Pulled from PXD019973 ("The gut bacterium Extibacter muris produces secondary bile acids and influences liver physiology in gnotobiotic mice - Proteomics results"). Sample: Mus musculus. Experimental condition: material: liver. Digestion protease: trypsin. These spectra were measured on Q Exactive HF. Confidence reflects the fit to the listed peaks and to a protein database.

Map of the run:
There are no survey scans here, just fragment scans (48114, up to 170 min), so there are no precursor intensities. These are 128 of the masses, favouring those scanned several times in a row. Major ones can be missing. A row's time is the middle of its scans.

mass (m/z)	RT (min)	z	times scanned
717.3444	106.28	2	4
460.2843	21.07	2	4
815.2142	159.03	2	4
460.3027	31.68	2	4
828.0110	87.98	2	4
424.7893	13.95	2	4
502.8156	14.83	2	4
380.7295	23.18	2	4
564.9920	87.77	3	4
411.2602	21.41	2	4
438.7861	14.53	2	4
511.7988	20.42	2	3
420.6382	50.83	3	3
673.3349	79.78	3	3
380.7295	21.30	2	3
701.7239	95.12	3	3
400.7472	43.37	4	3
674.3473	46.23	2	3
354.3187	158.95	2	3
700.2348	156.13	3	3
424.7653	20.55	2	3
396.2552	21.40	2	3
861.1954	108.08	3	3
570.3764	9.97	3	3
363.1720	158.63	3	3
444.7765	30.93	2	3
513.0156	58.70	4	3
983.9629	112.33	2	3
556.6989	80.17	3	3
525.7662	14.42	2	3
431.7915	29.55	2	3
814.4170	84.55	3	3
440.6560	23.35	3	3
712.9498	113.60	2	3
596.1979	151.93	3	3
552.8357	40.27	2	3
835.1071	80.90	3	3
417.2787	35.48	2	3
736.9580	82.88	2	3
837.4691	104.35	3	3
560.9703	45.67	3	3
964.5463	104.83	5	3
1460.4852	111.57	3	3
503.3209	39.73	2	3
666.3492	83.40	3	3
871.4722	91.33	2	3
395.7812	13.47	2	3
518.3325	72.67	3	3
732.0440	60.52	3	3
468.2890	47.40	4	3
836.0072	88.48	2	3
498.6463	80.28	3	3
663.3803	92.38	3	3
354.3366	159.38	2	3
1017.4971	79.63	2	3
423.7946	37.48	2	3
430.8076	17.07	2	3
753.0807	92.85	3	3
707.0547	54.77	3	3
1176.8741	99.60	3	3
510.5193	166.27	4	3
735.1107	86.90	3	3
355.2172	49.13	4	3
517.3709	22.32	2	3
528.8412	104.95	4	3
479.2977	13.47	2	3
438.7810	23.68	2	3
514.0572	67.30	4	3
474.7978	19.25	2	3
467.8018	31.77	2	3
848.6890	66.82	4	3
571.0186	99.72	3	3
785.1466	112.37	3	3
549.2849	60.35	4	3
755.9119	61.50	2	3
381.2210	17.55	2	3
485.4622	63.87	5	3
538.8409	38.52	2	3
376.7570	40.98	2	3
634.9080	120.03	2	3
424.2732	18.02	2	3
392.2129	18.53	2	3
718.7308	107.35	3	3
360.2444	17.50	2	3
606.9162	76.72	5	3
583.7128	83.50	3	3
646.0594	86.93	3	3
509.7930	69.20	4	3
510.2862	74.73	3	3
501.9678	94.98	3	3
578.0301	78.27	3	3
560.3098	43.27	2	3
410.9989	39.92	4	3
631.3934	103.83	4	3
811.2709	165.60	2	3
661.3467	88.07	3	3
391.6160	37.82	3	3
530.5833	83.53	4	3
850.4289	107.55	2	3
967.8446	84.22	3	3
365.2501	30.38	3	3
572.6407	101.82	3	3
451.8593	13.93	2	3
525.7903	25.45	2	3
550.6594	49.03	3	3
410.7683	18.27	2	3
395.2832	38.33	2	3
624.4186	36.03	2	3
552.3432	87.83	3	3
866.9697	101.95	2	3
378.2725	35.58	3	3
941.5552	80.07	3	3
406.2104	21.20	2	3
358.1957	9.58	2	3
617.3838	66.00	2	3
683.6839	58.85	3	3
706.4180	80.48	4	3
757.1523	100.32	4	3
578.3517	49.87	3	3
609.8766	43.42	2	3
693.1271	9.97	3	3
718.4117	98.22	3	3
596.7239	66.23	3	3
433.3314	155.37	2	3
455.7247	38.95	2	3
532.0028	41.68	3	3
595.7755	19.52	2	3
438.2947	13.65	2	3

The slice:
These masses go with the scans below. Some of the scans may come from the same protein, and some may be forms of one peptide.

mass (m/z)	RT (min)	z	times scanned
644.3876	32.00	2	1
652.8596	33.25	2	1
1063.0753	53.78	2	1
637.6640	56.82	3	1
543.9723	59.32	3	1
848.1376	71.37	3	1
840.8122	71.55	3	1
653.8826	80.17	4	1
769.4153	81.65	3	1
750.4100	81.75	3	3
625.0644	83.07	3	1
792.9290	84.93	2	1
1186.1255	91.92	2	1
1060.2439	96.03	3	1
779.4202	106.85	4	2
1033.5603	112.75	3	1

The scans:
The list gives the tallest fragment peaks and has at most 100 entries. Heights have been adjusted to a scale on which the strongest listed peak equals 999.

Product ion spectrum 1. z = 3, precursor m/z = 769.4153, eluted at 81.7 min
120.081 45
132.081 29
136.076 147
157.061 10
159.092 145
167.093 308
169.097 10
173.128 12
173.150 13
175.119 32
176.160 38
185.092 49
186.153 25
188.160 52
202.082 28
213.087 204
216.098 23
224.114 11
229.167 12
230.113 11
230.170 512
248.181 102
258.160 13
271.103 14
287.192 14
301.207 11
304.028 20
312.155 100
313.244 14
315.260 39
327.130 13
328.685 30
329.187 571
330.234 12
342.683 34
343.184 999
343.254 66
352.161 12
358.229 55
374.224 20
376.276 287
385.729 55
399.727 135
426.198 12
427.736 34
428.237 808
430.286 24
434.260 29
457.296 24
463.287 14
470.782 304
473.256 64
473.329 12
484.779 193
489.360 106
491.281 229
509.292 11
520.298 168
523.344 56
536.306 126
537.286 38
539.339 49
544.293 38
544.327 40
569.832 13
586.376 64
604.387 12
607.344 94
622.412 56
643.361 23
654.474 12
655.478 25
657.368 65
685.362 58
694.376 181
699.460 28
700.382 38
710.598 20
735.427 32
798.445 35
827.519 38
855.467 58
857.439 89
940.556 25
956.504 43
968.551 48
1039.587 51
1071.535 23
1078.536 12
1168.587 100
Ranked matches:
* (tmt)-GFGH(cam)IGIAVPDVYSAC(cam)K(tmt) (prob. 0.90)
From: Lactoylglutathione lyase (Glo1, Q9CPU0)
Identified fragments: 376.28 [y(1)], 536.31 [y(2)], 607.34 [y(3)], 694.38 [y(4)], 857.44 [y(5)], 956.50 [y(6)], 1071.54 [y(7)], 1168.59 [y(8)], 287.19 [b(1)], 434.26 [b(2)], 491.28 [b(3)], 685.36 [b(4)], 343.18 [b(4)²⁺], 798.45 [b(5)], 399.73 [b(5)²⁺], 855.47 [b(6)], 428.24 [b(6)²⁺], 968.55 [b(7)], 484.78 [b(7)²⁺], 1039.59 [b(8)], 520.30 [b(8)²⁺], 569.83 [b(9)²⁺], 463.29 [a(3)], 657.37 [a(4)], 940.56 [a(7)], 185.09 [PD-CO internal], 213.09 [PD internal], 312.16 [VPD internal], 120.08 [Imm-F], 136.08 [Imm-Y], 230.17 [tag ion]

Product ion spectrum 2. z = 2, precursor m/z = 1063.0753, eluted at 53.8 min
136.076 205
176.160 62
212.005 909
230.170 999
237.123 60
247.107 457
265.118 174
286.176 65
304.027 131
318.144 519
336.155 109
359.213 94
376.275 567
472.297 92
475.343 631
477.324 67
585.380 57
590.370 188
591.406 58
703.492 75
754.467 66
Ranked matches: none found

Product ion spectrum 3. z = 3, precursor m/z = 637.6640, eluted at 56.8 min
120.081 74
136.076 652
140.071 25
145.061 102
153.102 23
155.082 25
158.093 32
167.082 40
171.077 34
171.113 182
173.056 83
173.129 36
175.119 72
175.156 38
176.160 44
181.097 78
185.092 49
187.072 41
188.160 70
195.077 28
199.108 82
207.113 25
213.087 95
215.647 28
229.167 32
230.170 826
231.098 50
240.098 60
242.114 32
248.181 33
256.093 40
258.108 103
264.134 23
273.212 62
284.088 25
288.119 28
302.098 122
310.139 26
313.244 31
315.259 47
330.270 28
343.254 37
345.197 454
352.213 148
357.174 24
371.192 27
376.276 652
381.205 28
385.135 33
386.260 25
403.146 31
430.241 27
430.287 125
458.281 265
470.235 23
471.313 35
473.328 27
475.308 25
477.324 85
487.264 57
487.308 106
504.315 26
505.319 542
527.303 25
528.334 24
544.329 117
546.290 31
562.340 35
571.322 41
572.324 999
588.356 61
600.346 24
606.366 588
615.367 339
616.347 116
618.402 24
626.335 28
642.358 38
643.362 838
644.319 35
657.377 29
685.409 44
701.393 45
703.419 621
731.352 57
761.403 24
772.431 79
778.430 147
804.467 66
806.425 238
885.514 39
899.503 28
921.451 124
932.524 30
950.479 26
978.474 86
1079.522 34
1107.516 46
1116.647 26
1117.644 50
Ranked matches:
* (tmt)-DINAYN(deam)GETPTEK(tmt) (prob. 0.99)
From: Peroxiredoxin-6 (Prdx6, O08709)
Identified fragments: 376.28 [y(1)], 505.32 [y(2)], 606.37 [y(3)], 703.42 [y(4)], 352.21 [y(4)²⁺], 804.47 [y(5)], 345.20 [b(1)], 458.28 [b(2)], 572.32 [b(3)], 643.36 [b(4)], 806.43 [b(5)], 921.45 [b(6)], 978.47 [b(7)], 1107.52 [b(8)], 487.31 [y(2)-H2O], 588.36 [y(3)-H2O], 685.41 [y(4)-H2O], 626.34 [b(4)-NH3], 430.29 [a(2)], 544.33 [a(3)], 615.37 [a(4)], 778.43 [a(5)], 950.48 [a(7)], 1079.52 [a(8)], 145.06 [N(deam)G-CO internal], 171.11 [TP-CO internal], 173.06 [N(deam)G internal], 181.10 [TP-H2O internal], 187.07 [GE internal], 199.11 [TP internal], 213.09 [ET-H2O internal], 231.10 [ET internal], 284.09 [N(deam)GE-H2O internal], 288.12 [GET internal], 302.10 [N(deam)GE internal], 403.15 [N(deam)GET internal], 136.08 [Imm-Y], 230.17 [tag ion]

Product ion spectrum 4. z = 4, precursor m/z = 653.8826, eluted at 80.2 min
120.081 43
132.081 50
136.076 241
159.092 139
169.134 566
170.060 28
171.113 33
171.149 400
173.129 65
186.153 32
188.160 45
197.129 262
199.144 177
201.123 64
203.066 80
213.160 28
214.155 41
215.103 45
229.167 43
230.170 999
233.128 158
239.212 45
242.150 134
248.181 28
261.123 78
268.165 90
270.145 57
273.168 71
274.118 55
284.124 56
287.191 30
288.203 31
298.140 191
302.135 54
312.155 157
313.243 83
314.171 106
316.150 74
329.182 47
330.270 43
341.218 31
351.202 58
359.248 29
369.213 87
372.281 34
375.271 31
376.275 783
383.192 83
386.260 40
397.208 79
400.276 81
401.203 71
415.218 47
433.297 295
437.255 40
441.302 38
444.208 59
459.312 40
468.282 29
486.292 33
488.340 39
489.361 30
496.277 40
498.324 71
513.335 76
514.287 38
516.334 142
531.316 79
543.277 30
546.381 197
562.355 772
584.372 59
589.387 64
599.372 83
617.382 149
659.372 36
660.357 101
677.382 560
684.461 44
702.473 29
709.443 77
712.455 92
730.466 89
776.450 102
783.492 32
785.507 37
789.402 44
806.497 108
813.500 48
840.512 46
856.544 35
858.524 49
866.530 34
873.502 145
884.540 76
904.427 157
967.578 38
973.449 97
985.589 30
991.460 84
Ranked matches:
* VVDSLQLTGTK(tmt)PVATPVDWK(tmt) (prob. 0.90)
From: Peroxiredoxin-6 (Prdx6, O08709)
Identified fragments: 376.28 [y(1)], 562.36 [y(2)], 677.38 [y(3)], 776.45 [y(4)], 873.50 [y(5)], 437.26 [y(5)²⁺], 199.14 [b(2)], 314.17 [b(3)], 401.20 [b(4)], 514.29 [b(5)], 359.25 [y(1)-NH3], 273.17 [y(2)-NH3²⁺], 659.37 [y(3)-H2O], 660.36 [y(3)-NH3], 383.19 [b(4)-H2O], 496.28 [b(5)-H2O], 171.15 [a(2)], 486.29 [a(5)], 268.17 [PVA internal], 270.15 [ATP internal], 284.12 [VDS-H2O internal], 298.14 [DSL-H2O internal], 302.14 [VDS internal], 312.16 [PVD internal], 316.15 [DSL internal], 329.18 [SLQ internal], 369.21 [PVAT internal], 415.22 [VDSL internal], 444.21 [DSLQ internal], 498.32 [GTK(tmt)-H2O internal], 516.33 [GTK(tmt) internal], 617.38 [TGTK(tmt) internal], 159.09 [Imm-W], 230.17 [tag ion]

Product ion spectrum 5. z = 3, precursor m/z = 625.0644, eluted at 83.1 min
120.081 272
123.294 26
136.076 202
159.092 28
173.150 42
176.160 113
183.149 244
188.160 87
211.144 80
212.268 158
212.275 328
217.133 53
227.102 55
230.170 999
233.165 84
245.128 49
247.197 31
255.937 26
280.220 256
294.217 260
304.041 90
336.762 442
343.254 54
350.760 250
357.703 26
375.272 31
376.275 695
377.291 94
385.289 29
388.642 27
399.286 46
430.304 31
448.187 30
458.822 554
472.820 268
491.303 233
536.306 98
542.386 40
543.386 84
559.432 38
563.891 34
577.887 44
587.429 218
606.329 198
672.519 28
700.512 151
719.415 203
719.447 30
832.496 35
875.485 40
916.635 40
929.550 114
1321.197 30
Ranked matches:
* (tmt)-K(tmt)LPFPIIDDK(tmt) (prob. 0.99)
From: Peroxiredoxin-6 (Prdx6, O08709)
Identified fragments: 376.28 [y(1)], 491.30 [y(2)], 606.33 [y(3)], 719.42 [y(4)], 832.50 [y(5)], 929.55 [y(6)], 587.43 [b(1)], 294.22 [b(1)²⁺], 700.51 [b(2)], 350.76 [b(2)²⁺], 399.29 [b(3)²⁺], 472.82 [b(4)²⁺], 577.89 [b(6)²⁺], 559.43 [a(1)], 672.52 [a(2)], 120.08 [Imm-F], 230.17 [tag ion]

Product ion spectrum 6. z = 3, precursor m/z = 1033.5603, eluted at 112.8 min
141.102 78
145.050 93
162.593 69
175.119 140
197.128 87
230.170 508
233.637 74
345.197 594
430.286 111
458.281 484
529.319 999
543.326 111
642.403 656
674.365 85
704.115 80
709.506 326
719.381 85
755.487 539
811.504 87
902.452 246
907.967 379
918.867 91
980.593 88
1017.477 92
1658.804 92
Ranked matches:
* (tmt)-DLAILLGMLDPVEK(tmt)DDNNMPVTAR (prob. 0.90)
From: Peroxiredoxin-6 (Prdx6, O08709)
Identified fragments: 175.12 [y(1)], 543.33 [y(5)], 674.37 [y(6)], 902.45 [y(8)], 1017.48 [y(9)], 907.97 [y(14)²⁺], 345.20 [b(1)], 458.28 [b(2)], 529.32 [b(3)], 642.40 [b(4)], 755.49 [b(5)], 430.29 [a(2)], 197.13 [PV internal], 230.17 [tag ion]

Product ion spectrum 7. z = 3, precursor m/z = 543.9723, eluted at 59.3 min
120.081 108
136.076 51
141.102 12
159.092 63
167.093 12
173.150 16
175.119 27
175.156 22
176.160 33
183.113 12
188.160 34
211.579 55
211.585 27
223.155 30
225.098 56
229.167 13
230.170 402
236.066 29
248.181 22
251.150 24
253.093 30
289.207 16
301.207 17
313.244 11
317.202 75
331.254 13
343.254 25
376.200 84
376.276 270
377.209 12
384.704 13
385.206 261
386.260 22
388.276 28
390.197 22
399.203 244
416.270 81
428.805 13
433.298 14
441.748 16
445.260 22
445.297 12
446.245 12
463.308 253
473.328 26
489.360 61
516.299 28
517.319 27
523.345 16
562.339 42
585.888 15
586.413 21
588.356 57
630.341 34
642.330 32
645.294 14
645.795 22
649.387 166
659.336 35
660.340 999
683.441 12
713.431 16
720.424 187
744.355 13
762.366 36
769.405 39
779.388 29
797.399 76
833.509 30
Ranked matches:
* (tmt)-SVEDHLAWSK(tmt) (prob. 0.99)
From: Peroxiredoxin-6 (Prdx6, O08709)
Identified fragments: 376.28 [y(1)], 463.31 [y(2)], 649.39 [y(3)], 720.42 [y(4)], 833.51 [y(5)], 317.20 [b(1)], 416.27 [b(2)], 660.34 [b(4)], 797.40 [b(5)], 399.20 [b(5)²⁺], 445.30 [y(2)-H2O], 223.16 [y(2)-H2O²⁺], 642.33 [b(4)-H2O], 779.39 [b(5)-H2O], 390.20 [b(5)-H2O²⁺], 289.21 [a(1)], 388.28 [a(2)], 517.32 [a(3)], 769.41 [a(5)], 225.10 [DH-CO internal], 251.15 [HL internal], 253.09 [DH internal], 159.09 [Imm-W], 230.17 [tag ion]

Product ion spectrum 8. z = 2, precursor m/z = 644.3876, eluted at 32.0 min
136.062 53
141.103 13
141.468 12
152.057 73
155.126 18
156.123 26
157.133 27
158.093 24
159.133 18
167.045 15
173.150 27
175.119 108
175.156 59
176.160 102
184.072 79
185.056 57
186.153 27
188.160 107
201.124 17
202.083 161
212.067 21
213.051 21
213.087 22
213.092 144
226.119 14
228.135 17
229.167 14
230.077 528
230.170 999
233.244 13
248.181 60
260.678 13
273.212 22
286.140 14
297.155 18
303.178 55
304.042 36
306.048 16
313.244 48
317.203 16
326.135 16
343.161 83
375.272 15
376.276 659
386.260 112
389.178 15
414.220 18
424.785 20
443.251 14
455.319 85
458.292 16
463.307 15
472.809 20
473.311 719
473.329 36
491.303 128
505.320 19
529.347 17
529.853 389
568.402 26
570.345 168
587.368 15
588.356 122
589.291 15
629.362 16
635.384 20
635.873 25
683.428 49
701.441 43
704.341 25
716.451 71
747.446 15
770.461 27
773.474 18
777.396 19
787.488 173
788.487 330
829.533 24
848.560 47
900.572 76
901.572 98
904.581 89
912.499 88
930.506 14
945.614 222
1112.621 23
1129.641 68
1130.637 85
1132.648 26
Ranked matches:
* NDIPK(tmt)DK(tmt) (prob. 0.99)
From: Lactoylglutathione lyase (Glo1, Q9CPU0)
Identified fragments: 376.28 [y(1)], 491.30 [y(2)], 848.56 [y(3)], 945.61 [y(4)], 473.31 [y(4)²⁺], 529.85 [y(5)²⁺], 587.37 [y(6)²⁺], 230.08 [b(2)], 343.16 [b(3)], 912.50 [b(6)], 212.07 [b(2)-H2O], 213.05 [b(2)-NH3], 326.14 [b(3)-NH3], 202.08 [a(2)], 635.38 [parent-H2O²⁺], 635.87 [parent-NH3²⁺], 455.32 [PK(tmt) internal], 568.40 [IPK(tmt) internal], 570.35 [PK(tmt)D internal], 683.43 [DIPK(tmt) internal], 230.17 [tag ion]

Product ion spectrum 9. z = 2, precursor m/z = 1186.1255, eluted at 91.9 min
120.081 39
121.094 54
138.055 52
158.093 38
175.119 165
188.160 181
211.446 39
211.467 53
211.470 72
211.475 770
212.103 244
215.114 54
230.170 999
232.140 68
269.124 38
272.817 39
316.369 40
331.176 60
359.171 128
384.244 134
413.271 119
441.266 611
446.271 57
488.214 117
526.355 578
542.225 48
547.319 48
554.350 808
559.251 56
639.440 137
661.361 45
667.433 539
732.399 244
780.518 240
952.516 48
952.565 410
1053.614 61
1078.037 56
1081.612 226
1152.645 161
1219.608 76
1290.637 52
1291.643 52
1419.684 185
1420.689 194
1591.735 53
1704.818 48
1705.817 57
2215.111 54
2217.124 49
Ranked matches:
* (tmt)-PGGLLLGDEAPNFEANTTIGR (prob. 0.99)
From: Peroxiredoxin-6 (Prdx6, O08709)
Identified fragments: 175.12 [y(1)], 232.14 [y(2)], 446.27 [y(4)], 547.32 [y(5)], 661.36 [y(6)], 732.40 [y(7)], 1219.61 [y(11)], 1290.64 [y(12)], 1419.68 [y(13)], 1591.74 [y(15)], 1704.82 [y(16)], 384.24 [b(2)], 441.27 [b(3)], 554.35 [b(4)], 667.43 [b(5)], 780.52 [b(6)], 952.57 [b(8)], 1081.61 [b(9)], 1152.65 [b(10)], 158.09 [y(1)-NH3], 215.11 [y(2)-NH3], 413.27 [a(3)], 526.36 [a(4)], 639.44 [a(5)], 1053.61 [a(9)], 212.10 [PN internal], 359.17 [PNF internal], 488.21 [PNFE internal], 559.25 [PNFEA internal], 120.08 [Imm-F], 230.17 [tag ion], 1291.64 [y(12) M+1], 1420.69 [y(13) M+1], 1705.82 [y(16) M+1]

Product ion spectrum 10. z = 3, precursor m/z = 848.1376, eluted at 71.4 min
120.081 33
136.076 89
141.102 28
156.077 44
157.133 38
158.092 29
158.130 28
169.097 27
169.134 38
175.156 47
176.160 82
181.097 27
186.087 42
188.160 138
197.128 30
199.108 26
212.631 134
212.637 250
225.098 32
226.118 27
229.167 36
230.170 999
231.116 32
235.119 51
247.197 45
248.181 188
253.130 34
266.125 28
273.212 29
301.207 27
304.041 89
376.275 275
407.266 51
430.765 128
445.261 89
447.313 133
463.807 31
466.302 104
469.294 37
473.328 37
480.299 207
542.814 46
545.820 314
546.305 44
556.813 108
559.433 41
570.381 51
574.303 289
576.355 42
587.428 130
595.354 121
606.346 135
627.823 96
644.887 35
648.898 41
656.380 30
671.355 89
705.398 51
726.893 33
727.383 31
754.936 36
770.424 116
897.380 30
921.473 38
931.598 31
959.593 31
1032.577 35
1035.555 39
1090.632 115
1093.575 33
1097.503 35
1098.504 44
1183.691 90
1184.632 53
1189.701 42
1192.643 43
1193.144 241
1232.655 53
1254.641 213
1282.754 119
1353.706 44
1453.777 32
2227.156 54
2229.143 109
Ranked matches: no reliable match

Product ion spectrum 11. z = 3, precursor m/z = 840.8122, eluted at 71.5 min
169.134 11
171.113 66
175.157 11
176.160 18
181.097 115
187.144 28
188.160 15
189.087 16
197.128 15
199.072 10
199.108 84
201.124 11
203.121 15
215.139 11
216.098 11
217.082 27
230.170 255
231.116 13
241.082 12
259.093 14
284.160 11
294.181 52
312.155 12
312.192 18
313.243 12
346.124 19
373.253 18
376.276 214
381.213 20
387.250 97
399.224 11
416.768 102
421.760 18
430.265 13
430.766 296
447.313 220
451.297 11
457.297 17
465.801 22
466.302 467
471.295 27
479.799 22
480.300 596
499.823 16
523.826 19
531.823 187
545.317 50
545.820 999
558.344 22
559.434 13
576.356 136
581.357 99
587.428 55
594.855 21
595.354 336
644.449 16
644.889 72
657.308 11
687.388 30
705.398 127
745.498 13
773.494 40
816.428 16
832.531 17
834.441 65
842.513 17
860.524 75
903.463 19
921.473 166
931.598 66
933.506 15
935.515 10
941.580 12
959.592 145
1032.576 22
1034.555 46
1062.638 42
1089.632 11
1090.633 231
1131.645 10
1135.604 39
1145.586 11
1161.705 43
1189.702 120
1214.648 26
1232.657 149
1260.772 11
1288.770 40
Ranked matches:
* (tmt)-K(tmt)GESVMVVPTLSEEEAK(tmt) (prob. 0.99)
From: Peroxiredoxin-6 (Prdx6, O08709)
Identified fragments: 376.28 [y(1)], 447.31 [y(2)], 576.36 [y(3)], 705.40 [y(4)], 834.44 [y(5)], 921.47 [y(6)], 1034.56 [y(7)], 1135.60 [y(8)], 1232.66 [y(9)], 587.43 [b(1)], 644.45 [b(2)], 773.49 [b(3)], 387.25 [b(3)²⁺], 860.52 [b(4)], 430.77 [b(4)²⁺], 959.59 [b(5)], 480.30 [b(5)²⁺], 1090.63 [b(6)], 545.82 [b(6)²⁺], 1189.70 [b(7)], 595.35 [b(7)²⁺], 1288.77 [b(8)], 644.89 [b(8)²⁺], 558.34 [y(3)-H2O], 687.39 [y(4)-H2O], 816.43 [y(5)-H2O], 903.46 [y(6)-H2O], 1214.65 [y(9)-H2O], 842.51 [b(4)-H2O], 421.76 [b(4)-H2O²⁺], 941.58 [b(5)-H2O], 471.30 [b(5)-H2O²⁺], 559.43 [a(1)], 745.50 [a(3)], 832.53 [a(4)], 931.60 [a(5)], 1062.64 [a(6)], 1161.71 [a(7)], 1260.77 [a(8)], 169.13 [VP-CO internal], 171.11 [PT-CO internal], 181.10 [PT-H2O internal], 187.14 [TL-CO internal], 189.09 [ES-CO internal], 197.13 [VP internal], 199.07 [ES-H2O internal], 199.11 [PT internal], 201.12 [LS internal], 203.12 [VM-CO internal], 215.14 [TL internal], 217.08 [ES internal], 231.12 [VM internal], 241.08 [EE-H2O internal], 259.09 [EE internal], 294.18 [PTL-H2O internal], 312.19 [PTL internal], 346.12 [SEE internal], 399.22 [PTLS internal], 657.31 [PTLSEE internal], 230.17 [tag ion]

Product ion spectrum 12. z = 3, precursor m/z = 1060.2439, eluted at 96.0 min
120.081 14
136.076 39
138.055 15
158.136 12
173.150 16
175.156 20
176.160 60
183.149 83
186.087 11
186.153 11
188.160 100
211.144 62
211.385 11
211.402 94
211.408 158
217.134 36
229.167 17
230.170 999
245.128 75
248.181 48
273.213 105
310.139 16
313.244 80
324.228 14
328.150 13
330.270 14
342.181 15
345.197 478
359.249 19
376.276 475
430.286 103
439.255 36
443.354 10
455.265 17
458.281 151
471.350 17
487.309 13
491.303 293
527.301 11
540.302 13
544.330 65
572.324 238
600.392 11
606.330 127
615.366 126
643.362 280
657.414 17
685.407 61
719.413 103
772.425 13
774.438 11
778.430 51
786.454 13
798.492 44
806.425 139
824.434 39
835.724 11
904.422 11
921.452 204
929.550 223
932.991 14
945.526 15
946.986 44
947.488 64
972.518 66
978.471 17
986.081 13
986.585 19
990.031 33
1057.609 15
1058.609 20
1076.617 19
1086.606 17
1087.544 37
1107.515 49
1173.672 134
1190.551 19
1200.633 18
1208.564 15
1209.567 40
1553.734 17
Compared with scan 3, the neutral mass is about 1267.74 Da heavier. Recurring here: scan 3's b(2), b(3), b(4), b(5), b(6), b(7), b(8) and y(1). Moved by the same mass, divided by the ion's charge: scan 3's y(4)²⁺ to 986.08 (y(13)²⁺ here).
Ranked matches:
* (tmt)-DINAYN(deam)GETPTEK(tmt)LPFPIIDDK(tmt) (prob. 0.99)
From: Peroxiredoxin-6 (Prdx6, O08709)
Identified fragments: 376.28 [y(1)], 491.30 [y(2)], 606.33 [y(3)], 719.41 [y(4)], 929.55 [y(6)], 1076.62 [y(7)], 1173.67 [y(8)], 986.08 [y(13)²⁺], 345.20 [b(1)], 458.28 [b(2)], 572.32 [b(3)], 643.36 [b(4)], 806.43 [b(5)], 921.45 [b(6)], 978.47 [b(7)], 1107.52 [b(8)], 1208.56 [b(9)], 946.99 [b(13)²⁺], 359.25 [y(1)-NH3], 1058.61 [y(7)-H2O], 904.42 [b(6)-NH3], 1190.55 [b(9)-H2O], 430.29 [a(2)], 544.33 [a(3)], 615.37 [a(4)], 778.43 [a(5)], 183.15 [LP-CO internal], 186.09 [NA internal], 211.14 [LP internal], 217.13 [PF-CO internal], 245.13 [PF internal], 310.14 [ETP-H2O internal], 324.23 [PII internal], 328.15 [ETP internal], 342.18 [PFP internal], 439.26 [PIID internal], 443.35 [K(tmt)L-CO internal], 455.27 [LPFP internal], 471.35 [K(tmt)L internal], 487.31 [EK(tmt) internal], 600.39 [EK(tmt)L internal], 685.41 [PTEK(tmt) internal], 798.49 [PTEK(tmt)L internal], 120.08 [Imm-F], 136.08 [Imm-Y], 230.17 [tag ion], 947.49 [b(13)²⁺ M+1], 986.59 [y(13)²⁺ M+1]

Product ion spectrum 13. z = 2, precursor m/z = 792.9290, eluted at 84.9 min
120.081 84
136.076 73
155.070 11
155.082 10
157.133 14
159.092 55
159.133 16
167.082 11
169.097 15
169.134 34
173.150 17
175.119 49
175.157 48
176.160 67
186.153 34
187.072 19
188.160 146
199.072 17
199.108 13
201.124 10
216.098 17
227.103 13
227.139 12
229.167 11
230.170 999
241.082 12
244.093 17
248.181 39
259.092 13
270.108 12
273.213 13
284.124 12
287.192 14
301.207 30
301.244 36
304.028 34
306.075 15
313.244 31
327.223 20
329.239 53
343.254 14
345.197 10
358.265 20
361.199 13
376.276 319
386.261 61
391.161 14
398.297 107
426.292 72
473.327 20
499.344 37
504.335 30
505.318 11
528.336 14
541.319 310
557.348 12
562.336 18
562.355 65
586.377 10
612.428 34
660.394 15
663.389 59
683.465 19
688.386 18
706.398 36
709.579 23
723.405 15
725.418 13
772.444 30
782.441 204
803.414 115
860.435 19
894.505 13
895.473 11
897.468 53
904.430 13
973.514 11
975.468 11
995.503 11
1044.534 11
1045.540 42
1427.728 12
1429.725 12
Ranked matches:
* (tmt)-PVDFN(deam)GYWK(tmt) (prob. 0.99)
From: Retinol-binding protein 1 (Rbp1, Q00915)
Identified fragments: 376.28 [y(1)], 562.36 [y(2)], 725.42 [y(3)], 782.44 [y(4)], 897.47 [y(5)], 1044.53 [y(6)], 327.22 [b(1)], 426.29 [b(2)], 541.32 [b(3)], 688.39 [b(4)], 803.41 [b(5)], 860.44 [b(6)], 358.27 [y(1)-H2O], 398.30 [a(2)], 660.39 [a(4)], 120.08 [Imm-F], 136.08 [Imm-Y], 159.09 [Imm-W], 230.17 [tag ion]

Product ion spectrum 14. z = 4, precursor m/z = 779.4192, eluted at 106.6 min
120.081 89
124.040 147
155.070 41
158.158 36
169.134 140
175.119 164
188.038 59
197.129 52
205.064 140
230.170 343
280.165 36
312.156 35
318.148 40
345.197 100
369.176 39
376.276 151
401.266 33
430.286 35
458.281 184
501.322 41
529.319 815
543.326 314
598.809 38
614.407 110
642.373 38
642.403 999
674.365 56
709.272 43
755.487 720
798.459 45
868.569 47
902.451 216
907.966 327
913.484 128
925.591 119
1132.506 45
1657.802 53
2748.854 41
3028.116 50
Against scan 6, this peptide measures about 15.99 Da heavier. Shared peaks include scan 6's b(3), b(4), b(5), y(1), y(5), y(6), y(8) and y(14)²⁺.
Ranked matches:
* (tmt)-DLAILLGM(ox)LDPVEK(tmt)DDNNMPVTAR (prob. 0.99)
From: Peroxiredoxin-6 (Prdx6, O08709)
Identified fragments: 175.12 [y(1)], 543.33 [y(5)], 674.37 [y(6)], 902.45 [y(8)], 1132.51 [y(10)], 907.97 [y(14)²⁺], 345.20 [b(1)], 458.28 [b(2)], 529.32 [b(3)], 642.40 [b(4)], 755.49 [b(5)], 868.57 [b(6)], 925.59 [b(7)], 430.29 [a(2)], 501.32 [a(3)], 614.41 [a(4)], 169.13 [PV-CO internal], 197.13 [PV internal], 205.06 [GM(ox) internal], 312.16 [DPV internal], 318.15 [LGM(ox) internal], 798.46 [PVEK(tmt)D internal], 913.48 [PVEK(tmt)DD internal], 230.17 [tag ion]

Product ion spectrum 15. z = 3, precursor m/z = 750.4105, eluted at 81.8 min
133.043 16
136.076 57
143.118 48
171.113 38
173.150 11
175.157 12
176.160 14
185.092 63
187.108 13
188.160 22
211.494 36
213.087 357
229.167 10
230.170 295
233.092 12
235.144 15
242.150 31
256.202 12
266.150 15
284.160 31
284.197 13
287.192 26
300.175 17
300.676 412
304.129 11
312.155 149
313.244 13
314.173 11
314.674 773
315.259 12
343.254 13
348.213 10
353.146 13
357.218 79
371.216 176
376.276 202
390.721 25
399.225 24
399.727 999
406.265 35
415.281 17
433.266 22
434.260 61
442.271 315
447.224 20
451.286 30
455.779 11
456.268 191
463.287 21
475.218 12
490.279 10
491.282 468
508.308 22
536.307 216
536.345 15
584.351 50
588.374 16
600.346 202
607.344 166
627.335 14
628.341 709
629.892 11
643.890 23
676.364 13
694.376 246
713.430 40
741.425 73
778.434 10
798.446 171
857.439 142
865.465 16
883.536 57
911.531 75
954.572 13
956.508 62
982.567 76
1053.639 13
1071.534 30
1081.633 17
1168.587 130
Against scan 1, the neutral mass is about 57.01 Da lighter. Recurring here: that scan's y(1), y(2), y(3), y(4), y(5), y(6), y(7) and y(8). Moved by the same mass, divided by the ion's charge: scan 1's b(4) to 628.34, b(4)²⁺ to 314.67, b(5) to 741.43, b(5)²⁺ to 371.22, b(6) to 798.45.
Ranked matches:
* (tmt)-GFGHIGIAVPDVYSAC(cam)K(tmt) (prob. 0.99)
From: Lactoylglutathione lyase (Glo1, Q9CPU0)
Identified fragments: 376.28 [y(1)], 536.31 [y(2)], 607.34 [y(3)], 694.38 [y(4)], 857.44 [y(5)], 956.51 [y(6)], 1071.53 [y(7)], 1168.59 [y(8)], 287.19 [b(1)], 434.26 [b(2)], 491.28 [b(3)], 628.34 [b(4)], 314.67 [b(4)²⁺], 741.43 [b(5)], 371.22 [b(5)²⁺], 798.45 [b(6)], 399.73 [b(6)²⁺], 911.53 [b(7)], 456.27 [b(7)²⁺], 982.57 [b(8)], 1081.63 [b(9)], 778.43 [b(13)²⁺], 676.36 [y(4)-H2O], 390.72 [b(6)-H2O²⁺], 406.27 [a(2)], 463.29 [a(3)], 600.35 [a(4)], 713.43 [a(5)], 883.54 [a(7)], 954.57 [a(8)], 1053.64 [a(9)], 143.12 [IG-CO internal], 171.11 [IG internal], 185.09 [PD-CO internal], 213.09 [PD internal], 242.15 [GIA internal], 284.20 [IGI internal], 312.16 [VPD internal], 475.22 [PDVY internal], 133.04 [Imm-C(cam)], 136.08 [Imm-Y], 230.17 [tag ion]

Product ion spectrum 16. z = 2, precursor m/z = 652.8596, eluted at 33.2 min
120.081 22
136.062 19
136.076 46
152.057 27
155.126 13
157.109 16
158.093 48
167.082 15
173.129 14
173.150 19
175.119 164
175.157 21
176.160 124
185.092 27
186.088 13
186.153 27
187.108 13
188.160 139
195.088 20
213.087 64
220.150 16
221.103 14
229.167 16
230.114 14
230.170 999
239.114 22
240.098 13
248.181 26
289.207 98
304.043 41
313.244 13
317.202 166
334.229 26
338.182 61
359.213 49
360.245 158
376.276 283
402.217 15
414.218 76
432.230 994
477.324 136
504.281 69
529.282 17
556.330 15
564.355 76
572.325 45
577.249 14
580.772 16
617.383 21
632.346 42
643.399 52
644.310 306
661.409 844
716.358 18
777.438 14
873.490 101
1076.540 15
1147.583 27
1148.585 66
Ranked matches:
* (tmt)-SDPDPSTK(tmt) (prob. 0.99)
From: Lactoylglutathione lyase (Glo1, Q9CPU0)
Identified fragments: 376.28 [y(1)], 477.32 [y(2)], 564.36 [y(3)], 661.41 [y(4)], 873.49 [y(6)], 317.20 [b(1)], 432.23 [b(2)], 529.28 [b(3)], 644.31 [b(4)], 643.40 [y(4)-H2O], 414.22 [b(2)-H2O], 289.21 [a(1)], 167.08 [PS-H2O internal], 185.09 [PS internal], 213.09 [DP internal], 230.17 [tag ion]

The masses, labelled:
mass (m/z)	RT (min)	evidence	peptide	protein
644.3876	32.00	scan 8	NDIPK(tmt)DK(tmt)	Glo1
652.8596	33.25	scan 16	(tmt)-SDPDPSTK(tmt)	Glo1
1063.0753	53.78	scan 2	unknown	-
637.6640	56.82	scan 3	(tmt)-DINAYN(deam)GETPTEK(tmt)	Prdx6
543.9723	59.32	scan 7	(tmt)-SVEDHLAWSK(tmt)	Prdx6
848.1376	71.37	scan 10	unknown	-
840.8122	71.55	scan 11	(tmt)-K(tmt)GESVMVVPTLSEEEAK(tmt)	Prdx6
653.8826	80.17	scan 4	VVDSLQLTGTK(tmt)PVATPVDWK(tmt)	Prdx6
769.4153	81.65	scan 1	(tmt)-GFGH(cam)IGIAVPDVYSAC(cam)K(tmt)	Glo1
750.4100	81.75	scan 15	(tmt)-GFGHIGIAVPDVYSAC(cam)K(tmt)	Glo1
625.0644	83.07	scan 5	(tmt)-K(tmt)LPFPIIDDK(tmt)	Prdx6
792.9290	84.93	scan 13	(tmt)-PVDFN(deam)GYWK(tmt)	Rbp1
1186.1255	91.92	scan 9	(tmt)-PGGLLLGDEAPNFEANTTIGR	Prdx6
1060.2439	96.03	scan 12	(tmt)-DINAYN(deam)GETPTEK(tmt)LPFPIIDDK(tmt)	Prdx6
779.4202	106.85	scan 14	(tmt)-DLAILLGM(ox)LDPVEK(tmt)DDNNMPVTAR	Prdx6
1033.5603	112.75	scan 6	(tmt)-DLAILLGMLDPVEK(tmt)DDNNMPVTAR	Prdx6

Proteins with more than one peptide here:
- Scans 1, 8, 15 and 16: 3 peptides of Lactoylglutathione lyase (Glo1, Q9CPU0). These scans cover residues 21-28, 79-85 and 124-140 of its 184 residues.
- Scans 3, 4, 5, 6, 7, 9, 11, 12 and 14: 8 peptides of Peroxiredoxin-6 (Prdx6, O08709). These scans cover residues 2-22, 75-106, 109-132 and 163-199 of its 224 residues.